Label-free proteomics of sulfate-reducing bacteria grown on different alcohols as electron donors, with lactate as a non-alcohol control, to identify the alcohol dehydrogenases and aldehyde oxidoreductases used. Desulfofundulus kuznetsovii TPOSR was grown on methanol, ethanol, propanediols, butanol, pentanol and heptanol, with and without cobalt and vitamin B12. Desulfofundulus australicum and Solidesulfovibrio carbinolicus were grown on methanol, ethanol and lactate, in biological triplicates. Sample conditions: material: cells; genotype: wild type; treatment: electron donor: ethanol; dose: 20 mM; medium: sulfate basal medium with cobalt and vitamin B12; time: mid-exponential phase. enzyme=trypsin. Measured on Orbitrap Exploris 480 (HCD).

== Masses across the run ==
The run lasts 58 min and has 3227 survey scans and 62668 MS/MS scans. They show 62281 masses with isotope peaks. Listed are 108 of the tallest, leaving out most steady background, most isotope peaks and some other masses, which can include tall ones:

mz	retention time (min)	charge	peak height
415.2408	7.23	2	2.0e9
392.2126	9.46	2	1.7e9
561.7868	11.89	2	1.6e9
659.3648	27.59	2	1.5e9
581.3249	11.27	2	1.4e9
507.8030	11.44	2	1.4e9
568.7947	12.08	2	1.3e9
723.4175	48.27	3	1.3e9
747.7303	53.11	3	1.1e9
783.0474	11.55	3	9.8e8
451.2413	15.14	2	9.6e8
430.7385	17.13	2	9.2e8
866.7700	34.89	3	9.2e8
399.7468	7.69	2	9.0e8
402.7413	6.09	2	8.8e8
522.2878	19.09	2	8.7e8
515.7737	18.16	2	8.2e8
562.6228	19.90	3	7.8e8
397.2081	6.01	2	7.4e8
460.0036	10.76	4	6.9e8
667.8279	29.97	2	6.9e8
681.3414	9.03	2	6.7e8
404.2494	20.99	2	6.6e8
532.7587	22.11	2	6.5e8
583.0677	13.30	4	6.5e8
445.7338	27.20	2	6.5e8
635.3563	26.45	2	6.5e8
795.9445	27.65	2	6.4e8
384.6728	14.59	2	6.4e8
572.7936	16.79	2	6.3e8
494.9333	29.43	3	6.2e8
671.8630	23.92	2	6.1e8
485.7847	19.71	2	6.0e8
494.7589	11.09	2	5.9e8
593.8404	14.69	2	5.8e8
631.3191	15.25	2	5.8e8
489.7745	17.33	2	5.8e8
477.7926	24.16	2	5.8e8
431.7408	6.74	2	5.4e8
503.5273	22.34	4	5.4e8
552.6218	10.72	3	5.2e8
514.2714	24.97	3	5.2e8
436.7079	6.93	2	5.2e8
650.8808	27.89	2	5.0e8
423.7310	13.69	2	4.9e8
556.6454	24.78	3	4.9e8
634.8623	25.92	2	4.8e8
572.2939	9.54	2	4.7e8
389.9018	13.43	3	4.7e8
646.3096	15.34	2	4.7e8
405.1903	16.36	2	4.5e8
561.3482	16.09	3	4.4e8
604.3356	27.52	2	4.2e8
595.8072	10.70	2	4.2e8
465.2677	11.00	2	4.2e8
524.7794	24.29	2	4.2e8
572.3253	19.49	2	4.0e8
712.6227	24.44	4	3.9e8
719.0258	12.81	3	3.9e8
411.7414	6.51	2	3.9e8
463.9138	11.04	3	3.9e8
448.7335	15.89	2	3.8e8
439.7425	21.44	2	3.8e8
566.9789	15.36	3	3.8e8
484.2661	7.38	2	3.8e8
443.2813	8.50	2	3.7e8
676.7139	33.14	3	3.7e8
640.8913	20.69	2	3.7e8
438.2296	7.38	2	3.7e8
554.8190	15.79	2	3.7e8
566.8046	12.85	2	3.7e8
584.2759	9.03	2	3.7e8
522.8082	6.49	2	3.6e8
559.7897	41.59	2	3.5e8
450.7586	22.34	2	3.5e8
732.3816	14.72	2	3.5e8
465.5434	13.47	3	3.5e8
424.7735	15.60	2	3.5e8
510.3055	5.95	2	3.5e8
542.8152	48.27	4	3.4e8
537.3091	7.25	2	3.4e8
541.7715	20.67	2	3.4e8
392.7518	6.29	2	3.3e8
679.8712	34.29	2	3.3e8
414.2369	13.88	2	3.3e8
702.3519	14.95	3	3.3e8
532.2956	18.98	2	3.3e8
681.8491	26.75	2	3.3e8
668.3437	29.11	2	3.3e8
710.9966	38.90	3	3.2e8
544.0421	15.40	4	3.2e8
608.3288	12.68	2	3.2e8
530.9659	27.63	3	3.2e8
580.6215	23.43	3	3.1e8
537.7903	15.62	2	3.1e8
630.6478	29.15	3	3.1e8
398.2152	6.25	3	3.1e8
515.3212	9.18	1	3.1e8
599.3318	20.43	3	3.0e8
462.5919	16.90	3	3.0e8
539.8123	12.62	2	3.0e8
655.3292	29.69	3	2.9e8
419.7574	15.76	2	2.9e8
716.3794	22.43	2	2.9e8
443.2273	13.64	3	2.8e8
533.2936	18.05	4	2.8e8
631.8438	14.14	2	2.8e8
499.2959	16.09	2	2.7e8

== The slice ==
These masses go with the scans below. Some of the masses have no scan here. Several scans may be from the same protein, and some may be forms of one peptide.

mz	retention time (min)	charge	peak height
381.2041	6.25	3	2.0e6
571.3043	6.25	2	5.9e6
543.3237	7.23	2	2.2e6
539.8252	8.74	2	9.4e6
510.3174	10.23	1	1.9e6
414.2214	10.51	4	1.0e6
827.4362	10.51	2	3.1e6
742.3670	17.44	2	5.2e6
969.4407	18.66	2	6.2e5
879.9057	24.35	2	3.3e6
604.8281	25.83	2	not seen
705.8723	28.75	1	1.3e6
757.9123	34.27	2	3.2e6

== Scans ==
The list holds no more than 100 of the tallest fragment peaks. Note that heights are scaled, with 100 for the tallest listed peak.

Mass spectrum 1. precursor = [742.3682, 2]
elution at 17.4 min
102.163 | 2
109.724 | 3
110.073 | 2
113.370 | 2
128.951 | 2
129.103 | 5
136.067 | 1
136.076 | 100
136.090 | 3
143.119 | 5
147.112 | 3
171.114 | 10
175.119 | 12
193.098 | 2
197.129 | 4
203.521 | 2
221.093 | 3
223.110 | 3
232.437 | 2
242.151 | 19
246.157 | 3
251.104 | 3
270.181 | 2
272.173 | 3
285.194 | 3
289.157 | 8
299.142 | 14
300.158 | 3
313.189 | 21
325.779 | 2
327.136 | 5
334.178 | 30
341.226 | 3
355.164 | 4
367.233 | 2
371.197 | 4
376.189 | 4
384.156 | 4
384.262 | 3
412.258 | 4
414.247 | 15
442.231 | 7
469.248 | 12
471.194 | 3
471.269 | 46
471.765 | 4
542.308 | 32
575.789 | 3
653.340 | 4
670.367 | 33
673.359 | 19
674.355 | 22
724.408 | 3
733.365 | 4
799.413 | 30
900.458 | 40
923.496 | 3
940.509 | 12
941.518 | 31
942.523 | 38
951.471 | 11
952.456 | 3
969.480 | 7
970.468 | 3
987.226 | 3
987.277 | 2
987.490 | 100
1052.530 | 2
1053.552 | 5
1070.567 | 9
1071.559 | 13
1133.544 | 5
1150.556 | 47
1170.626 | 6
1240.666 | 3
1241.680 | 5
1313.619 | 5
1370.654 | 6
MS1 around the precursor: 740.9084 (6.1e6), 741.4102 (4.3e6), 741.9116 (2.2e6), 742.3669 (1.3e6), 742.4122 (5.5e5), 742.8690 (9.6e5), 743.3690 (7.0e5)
Ion assignments:
mz,ion
175.119,y1
246.157,y2
414.247,y4
471.269,y5
542.308,y6
670.367,y7
799.413,y8
900.458,y9
987.490,y10
1150.556,y11
1313.619,y12
1370.654,y13
171.114,b2
334.178,b3
653.340,y7-17
969.480,y10-18
970.468,y10-17
143.119,a2
733.365,precursor-18(2+)
193.098,int(GY-28)
221.093,int(GY)
223.110,int(YS-28)
251.104,int(YS)
299.142,int(YY-28)
327.136,int(YY)
384.156,int(GYY)
471.194,int(GYYS)
136.076,Y immonium
Top candidate: LGYYSTEQAGPAAR, probability 0.99
Protein: Uncharacterized protein (C3Y92_02555, A0A4P6HGT0, Solidesulfovibrio carbinolicus)
Likely interfering peptide: AAVAVEPAVPEQATK (2+), giving y1 147.112, b3 242.151, b4 313.189, b5 412.258, y6 673.359, y9 940.509

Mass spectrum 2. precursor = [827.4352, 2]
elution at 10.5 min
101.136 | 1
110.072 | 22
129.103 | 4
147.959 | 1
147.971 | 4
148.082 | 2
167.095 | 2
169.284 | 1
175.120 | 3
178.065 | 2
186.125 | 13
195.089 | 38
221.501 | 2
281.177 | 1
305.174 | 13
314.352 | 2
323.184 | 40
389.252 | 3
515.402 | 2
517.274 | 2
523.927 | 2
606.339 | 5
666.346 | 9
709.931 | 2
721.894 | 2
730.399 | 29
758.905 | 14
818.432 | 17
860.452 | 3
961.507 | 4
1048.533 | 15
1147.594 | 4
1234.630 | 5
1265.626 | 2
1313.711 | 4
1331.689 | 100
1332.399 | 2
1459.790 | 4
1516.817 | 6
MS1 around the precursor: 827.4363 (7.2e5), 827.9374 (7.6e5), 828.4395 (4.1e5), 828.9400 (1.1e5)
Ion assignments:
mz,ion
175.120,y1
389.252,y3
860.452,y8
961.507,y9
1048.533,y10
1147.594,y11
1234.630,y12
1331.689,y13
666.346,y13(2+)
1459.790,y14
730.399,y14(2+)
1516.817,y15
758.905,y15(2+)
195.089,b2
323.184,b3
606.339,b6
1265.626,b13
305.174,b3-18
167.095,a2
818.432,precursor-18(2+)
186.125,int(GK)
110.072,H immonium
Top candidate: HGKPSVSTEGGVETLR, probability 0.99
Protein: Uncharacterized protein (C3Y92_02555, A0A4P6HGT0, Solidesulfovibrio carbinolicus)

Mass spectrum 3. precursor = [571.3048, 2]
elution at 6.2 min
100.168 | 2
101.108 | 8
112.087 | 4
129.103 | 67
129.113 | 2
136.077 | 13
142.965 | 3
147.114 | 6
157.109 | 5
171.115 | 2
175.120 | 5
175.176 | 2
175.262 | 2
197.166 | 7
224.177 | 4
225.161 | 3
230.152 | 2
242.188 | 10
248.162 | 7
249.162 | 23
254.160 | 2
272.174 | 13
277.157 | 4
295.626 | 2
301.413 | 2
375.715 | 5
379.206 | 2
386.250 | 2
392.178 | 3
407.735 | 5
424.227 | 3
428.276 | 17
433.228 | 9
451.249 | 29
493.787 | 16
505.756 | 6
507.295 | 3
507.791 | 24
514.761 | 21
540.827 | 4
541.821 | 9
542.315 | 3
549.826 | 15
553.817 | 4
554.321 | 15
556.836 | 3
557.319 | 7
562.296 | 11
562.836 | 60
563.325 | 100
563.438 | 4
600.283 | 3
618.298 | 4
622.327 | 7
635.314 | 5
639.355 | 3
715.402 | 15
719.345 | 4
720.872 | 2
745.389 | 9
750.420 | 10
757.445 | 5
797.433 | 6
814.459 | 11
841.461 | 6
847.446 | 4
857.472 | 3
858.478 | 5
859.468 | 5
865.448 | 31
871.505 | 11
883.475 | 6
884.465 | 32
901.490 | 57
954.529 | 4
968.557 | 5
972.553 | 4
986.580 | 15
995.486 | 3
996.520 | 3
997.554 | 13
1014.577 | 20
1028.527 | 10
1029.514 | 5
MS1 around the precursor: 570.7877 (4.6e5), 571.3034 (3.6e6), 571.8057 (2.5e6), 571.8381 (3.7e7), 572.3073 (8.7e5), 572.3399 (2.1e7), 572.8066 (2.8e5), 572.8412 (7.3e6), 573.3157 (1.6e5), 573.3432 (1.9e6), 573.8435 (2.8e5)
Ion assignments:
mz,ion
147.114,y1
248.162,y2
379.206,y3
507.295,y4
622.327,y5
750.420,y6
375.715,y6(2+)
865.448,y7
433.228,y7(2+)
1028.527,y8
514.761,y8(2+)
277.157,b2
392.178,b3
635.314,b5
995.486,b8
129.103,y1-18
230.152,y2-18
847.446,y7-18
424.227,y7-18(2+)
505.756,y8-18(2+)
745.389,b6-18
249.162,a2
562.296,precursor-18(2+)
101.108,K immonium
136.077,Y immonium
Top candidate: LYDKDKMTK, probability 0.99
Protein: Uncharacterized protein (C3Y92_02555, A0A4P6HGT0, Solidesulfovibrio carbinolicus)

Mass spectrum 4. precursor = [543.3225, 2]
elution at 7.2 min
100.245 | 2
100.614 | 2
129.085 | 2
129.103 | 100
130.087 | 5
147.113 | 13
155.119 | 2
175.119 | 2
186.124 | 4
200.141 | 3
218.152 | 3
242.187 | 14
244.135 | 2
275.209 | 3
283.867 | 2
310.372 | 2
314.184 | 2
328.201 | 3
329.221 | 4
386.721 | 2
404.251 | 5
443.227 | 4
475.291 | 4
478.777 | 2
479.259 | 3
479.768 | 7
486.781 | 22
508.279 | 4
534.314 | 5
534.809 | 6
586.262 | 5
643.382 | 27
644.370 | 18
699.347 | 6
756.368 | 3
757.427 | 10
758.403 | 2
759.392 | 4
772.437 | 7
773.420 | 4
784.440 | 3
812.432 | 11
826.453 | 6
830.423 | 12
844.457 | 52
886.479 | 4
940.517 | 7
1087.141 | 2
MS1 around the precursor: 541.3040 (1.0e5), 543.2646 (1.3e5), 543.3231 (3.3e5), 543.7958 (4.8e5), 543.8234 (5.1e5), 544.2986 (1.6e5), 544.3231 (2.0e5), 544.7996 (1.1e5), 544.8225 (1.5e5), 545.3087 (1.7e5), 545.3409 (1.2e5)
Ion assignments:
mz,ion
147.113,y1
404.251,y4
475.291,y5
643.382,y7
757.427,y8
844.457,y9
486.781,y10(2+)
242.187,b2
329.221,b3
826.453,b9
129.103,y1-18
130.087,y1-17
534.314,precursor-18(2+)
534.809,precursor-17(2+)
Top candidate: LKSNPAAGSLK, probability 0.99
Protein: Uncharacterized protein (C3Y92_02555, A0A4P6HGT0, Solidesulfovibrio carbinolicus)
Likely interfering peptide: AGKADPESIAK (2+), giving y2 218.152, b4 328.201, b5 443.227, y6 644.370, y7 759.392

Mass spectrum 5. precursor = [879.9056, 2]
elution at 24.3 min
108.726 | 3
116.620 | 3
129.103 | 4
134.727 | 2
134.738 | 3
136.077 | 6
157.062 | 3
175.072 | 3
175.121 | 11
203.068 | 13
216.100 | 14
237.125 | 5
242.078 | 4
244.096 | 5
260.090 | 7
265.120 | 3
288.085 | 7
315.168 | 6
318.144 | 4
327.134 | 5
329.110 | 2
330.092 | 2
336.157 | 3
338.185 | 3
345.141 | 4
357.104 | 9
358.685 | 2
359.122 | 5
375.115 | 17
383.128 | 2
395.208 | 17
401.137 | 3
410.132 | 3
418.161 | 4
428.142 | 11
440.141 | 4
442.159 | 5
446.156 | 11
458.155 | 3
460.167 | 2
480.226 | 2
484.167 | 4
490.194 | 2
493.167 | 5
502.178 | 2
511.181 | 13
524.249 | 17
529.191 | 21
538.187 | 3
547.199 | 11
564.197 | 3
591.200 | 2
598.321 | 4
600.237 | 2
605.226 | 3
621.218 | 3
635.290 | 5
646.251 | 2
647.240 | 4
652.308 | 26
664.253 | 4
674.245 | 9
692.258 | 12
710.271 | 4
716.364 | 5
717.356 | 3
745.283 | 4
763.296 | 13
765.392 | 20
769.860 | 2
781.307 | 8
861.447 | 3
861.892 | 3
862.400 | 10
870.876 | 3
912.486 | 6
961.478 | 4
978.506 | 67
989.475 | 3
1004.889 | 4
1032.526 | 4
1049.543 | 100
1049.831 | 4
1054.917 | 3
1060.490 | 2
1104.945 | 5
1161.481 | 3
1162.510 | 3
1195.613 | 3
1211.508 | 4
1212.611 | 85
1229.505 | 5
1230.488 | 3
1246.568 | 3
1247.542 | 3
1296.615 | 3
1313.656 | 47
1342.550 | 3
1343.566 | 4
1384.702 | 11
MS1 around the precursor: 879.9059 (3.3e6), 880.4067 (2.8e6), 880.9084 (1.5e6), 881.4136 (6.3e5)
Ion assignments:
mz,ion
175.121,y1
338.185,y2
395.208,y3
524.249,y4
652.308,y5
765.392,y6
978.506,y8
1049.543,y9
1212.611,y10
1313.656,y11
1384.702,y12
203.068,b2
260.090,b3
375.115,b4
446.156,b5
547.199,b6
710.271,b7
781.307,b8
635.290,y5-17
862.400,y7-17
961.478,y8-17
1032.526,y9-17
1296.615,y11-17
769.860,y14-18(2+)
242.078,b3-18
357.104,b4-18
428.142,b5-18
529.191,b6-18
692.258,b7-18
763.296,b8-18
175.072,a2
418.161,a5
237.125,int(TY-28)
244.096,int(GDA)
265.120,int(TY)
288.085,int(DGD)
336.157,int(ATY)
345.141,int(GDAT)
359.122,int(DGDA)
136.077,Y immonium
Top candidate: SDGDATYAVNLQEGYR, probability 0.99
Protein: Uncharacterized protein (C3Y92_02555, A0A4P6HGT0, Solidesulfovibrio carbinolicus)

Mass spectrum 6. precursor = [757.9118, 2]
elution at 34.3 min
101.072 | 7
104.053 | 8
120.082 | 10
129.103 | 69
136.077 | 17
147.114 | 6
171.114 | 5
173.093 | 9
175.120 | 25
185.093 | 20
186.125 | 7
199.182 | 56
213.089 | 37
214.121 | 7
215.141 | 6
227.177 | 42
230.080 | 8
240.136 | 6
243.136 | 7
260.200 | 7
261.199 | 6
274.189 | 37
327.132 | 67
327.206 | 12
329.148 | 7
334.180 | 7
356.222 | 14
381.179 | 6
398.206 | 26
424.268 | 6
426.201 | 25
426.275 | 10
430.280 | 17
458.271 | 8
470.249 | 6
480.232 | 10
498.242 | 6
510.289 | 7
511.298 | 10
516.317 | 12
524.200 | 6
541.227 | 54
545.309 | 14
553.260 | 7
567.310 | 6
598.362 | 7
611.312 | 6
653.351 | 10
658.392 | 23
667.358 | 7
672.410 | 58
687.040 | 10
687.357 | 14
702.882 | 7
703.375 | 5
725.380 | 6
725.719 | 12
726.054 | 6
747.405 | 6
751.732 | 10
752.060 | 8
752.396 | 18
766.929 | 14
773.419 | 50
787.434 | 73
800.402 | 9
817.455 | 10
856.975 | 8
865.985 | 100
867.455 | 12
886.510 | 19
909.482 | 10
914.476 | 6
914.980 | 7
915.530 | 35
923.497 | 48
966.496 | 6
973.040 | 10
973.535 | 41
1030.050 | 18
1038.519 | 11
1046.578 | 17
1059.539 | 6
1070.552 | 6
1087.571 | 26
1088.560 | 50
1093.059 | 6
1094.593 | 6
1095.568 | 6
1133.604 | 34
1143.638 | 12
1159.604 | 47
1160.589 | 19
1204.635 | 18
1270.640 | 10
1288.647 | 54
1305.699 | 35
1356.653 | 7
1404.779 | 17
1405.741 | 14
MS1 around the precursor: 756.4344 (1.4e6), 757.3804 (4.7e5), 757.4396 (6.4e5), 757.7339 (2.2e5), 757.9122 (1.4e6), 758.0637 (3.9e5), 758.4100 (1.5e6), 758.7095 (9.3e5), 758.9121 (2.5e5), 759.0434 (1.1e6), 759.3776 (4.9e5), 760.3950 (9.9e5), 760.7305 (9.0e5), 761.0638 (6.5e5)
Ion assignments:
mz,ion
175.120,y1
430.280,y4
545.309,y5
658.392,y6
773.419,y7
886.510,y8
973.535,y9
1088.560,y10
1159.604,y11
1288.647,y12
227.177,b2
356.222,b3
1070.552,y10-18
1270.640,y12-18
611.312,b6-18
199.182,a2
Top candidate: LLEADSLDIDALAR, probability 0.99
Protein: Uncharacterized protein (C3Y92_02555, A0A4P6HGT0, Solidesulfovibrio carbinolicus)

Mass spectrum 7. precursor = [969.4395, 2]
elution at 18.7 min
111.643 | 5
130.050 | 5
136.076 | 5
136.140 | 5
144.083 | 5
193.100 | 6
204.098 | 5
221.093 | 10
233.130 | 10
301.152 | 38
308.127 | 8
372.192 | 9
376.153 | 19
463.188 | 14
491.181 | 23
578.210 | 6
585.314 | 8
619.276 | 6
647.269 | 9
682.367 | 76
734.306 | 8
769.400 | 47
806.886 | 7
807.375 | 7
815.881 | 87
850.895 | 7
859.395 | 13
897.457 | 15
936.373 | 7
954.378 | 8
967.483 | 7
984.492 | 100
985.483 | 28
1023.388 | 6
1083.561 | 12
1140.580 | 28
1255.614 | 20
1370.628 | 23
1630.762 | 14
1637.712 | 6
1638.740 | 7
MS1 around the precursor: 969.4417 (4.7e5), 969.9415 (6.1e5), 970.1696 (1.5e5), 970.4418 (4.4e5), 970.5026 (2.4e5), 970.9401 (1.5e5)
Ion assignments:
mz,ion
204.098,y2
301.152,y3
372.192,y4
585.314,y6
682.367,y7
769.400,y8
897.457,y9
984.492,y10
1083.561,y11
1140.580,y12
1255.614,y13
1370.628,y14
1630.762,y16
815.881,y16(2+)
859.395,y17(2+)
221.093,b2
308.127,b3
954.378,b9
1637.712,b16
130.050,y1-17
807.375,y16-17(2+)
936.373,b9-18
193.100,a2
376.153,int(PYD)
463.188,int(SPYD)
491.181,int(PYDD)
647.269,int(PYDDGV)
136.076,Y immonium
Top candidate: GYSPYDDGVSQSPGRAPGQ, probability 0.99
Protein: Uncharacterized protein (C3Y92_02555, A0A4P6HGT0, Solidesulfovibrio carbinolicus)

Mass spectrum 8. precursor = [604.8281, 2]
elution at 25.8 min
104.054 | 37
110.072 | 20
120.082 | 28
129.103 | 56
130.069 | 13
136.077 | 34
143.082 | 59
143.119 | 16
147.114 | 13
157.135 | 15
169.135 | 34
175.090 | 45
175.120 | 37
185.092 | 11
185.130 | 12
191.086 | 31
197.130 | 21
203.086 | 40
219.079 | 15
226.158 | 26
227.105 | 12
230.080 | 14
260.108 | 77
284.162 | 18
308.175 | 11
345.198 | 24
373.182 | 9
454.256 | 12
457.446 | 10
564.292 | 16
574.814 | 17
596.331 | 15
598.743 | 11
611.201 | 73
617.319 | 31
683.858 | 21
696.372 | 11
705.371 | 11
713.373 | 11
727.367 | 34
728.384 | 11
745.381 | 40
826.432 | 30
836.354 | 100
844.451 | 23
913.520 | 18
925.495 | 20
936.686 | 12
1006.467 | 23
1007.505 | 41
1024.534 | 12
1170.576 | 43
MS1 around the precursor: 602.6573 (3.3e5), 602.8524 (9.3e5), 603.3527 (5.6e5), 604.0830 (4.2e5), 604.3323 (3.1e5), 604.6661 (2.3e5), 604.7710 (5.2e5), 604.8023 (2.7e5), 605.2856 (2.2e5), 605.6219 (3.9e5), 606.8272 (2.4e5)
Ion assignments:
mz,ion
175.120,y1
564.292,y6
826.432,y8
925.495,y9
185.092,b2
284.162,b3
120.082,F immonium
136.077,Y immonium
Top candidate: SPVVVYGFAGGR, probability 0.65
Protein: Uncharacterized protein (C3Y92_02555, A0A4P6HGT0, Solidesulfovibrio carbinolicus), if the peptide is right
Likely interfering peptide: SMDNPVYYVQYAHAR (3+), giving b2 219.079, y4 454.256, y5 617.319, y6 745.381, y7 844.451, y8 1007.505, y9 1170.576

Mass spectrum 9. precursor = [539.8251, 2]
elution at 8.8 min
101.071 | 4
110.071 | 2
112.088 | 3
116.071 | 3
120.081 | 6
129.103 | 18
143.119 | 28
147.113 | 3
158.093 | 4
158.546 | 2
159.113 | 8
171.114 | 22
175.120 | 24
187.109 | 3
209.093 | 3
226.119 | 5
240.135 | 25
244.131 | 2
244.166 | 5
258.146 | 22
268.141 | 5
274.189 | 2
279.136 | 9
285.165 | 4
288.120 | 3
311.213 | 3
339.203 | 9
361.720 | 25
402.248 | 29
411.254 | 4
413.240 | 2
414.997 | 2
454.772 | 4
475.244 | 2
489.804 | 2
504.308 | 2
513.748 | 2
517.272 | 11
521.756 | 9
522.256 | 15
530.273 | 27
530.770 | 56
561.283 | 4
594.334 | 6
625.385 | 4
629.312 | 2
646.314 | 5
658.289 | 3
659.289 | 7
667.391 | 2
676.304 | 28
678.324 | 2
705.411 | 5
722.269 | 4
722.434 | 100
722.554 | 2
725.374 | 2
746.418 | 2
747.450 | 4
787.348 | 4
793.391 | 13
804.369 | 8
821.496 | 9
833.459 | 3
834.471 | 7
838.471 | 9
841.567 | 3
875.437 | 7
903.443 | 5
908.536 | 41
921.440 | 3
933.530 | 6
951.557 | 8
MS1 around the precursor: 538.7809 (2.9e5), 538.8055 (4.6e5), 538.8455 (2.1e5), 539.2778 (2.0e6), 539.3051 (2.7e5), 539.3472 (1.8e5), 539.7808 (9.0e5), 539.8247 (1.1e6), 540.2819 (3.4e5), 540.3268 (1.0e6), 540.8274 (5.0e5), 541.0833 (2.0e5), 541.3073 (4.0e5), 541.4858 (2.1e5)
Ion assignments:
mz,ion
147.113,y1
244.166,y2
625.385,y6
722.434,y7
361.720,y7(2+)
821.496,y8
411.254,y8(2+)
908.536,y9
454.772,y9(2+)
504.308,y10(2+)
171.114,b2
258.146,b3
667.391,b7
129.103,y1-18
705.411,y7-17
240.135,b3-18
339.203,b4-18
143.119,a2
159.113,int(VS-28)
187.109,int(VS)
112.088,R-17 immonium
Top candidate: AVSVPGRPAPK, probability 0.99
Protein: Uncharacterized protein (C3Y92_02555, A0A4P6HGT0, Solidesulfovibrio carbinolicus)

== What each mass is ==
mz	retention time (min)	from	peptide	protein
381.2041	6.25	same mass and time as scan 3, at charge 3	LYDKDKMTK	Uncharacterized protein (A0A4P6HGT0)
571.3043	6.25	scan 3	LYDKDKMTK	Uncharacterized protein (A0A4P6HGT0)
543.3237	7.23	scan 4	LKSNPAAGSLK	Uncharacterized protein (A0A4P6HGT0)
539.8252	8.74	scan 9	AVSVPGRPAPK	Uncharacterized protein (A0A4P6HGT0)
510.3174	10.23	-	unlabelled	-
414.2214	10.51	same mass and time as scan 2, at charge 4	HGKPSVSTEGGVETLR	Uncharacterized protein (A0A4P6HGT0)
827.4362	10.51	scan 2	HGKPSVSTEGGVETLR	Uncharacterized protein (A0A4P6HGT0)
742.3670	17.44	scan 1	LGYYSTEQAGPAAR	Uncharacterized protein (A0A4P6HGT0)
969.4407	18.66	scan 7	GYSPYDDGVSQSPGRAPGQ	Uncharacterized protein (A0A4P6HGT0)
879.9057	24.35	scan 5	SDGDATYAVNLQEGYR	Uncharacterized protein (A0A4P6HGT0)
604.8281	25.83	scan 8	SPVVVYGFAGGR (uncertain)	Uncharacterized protein (A0A4P6HGT0), if the peptide is right
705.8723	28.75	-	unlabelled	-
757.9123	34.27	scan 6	LLEADSLDIDALAR	Uncharacterized protein (A0A4P6HGT0)

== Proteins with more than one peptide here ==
- Scans 1, 2, 3, 4, 5, 6, 7 and 9: 8 peptides of Uncharacterized protein (C3Y92_02555, A0A4P6HGT0, Solidesulfovibrio carbinolicus). These scans cover residues 48-63, 104-119 and 129-206 of its 206 residues. Scan 8 may belong here too.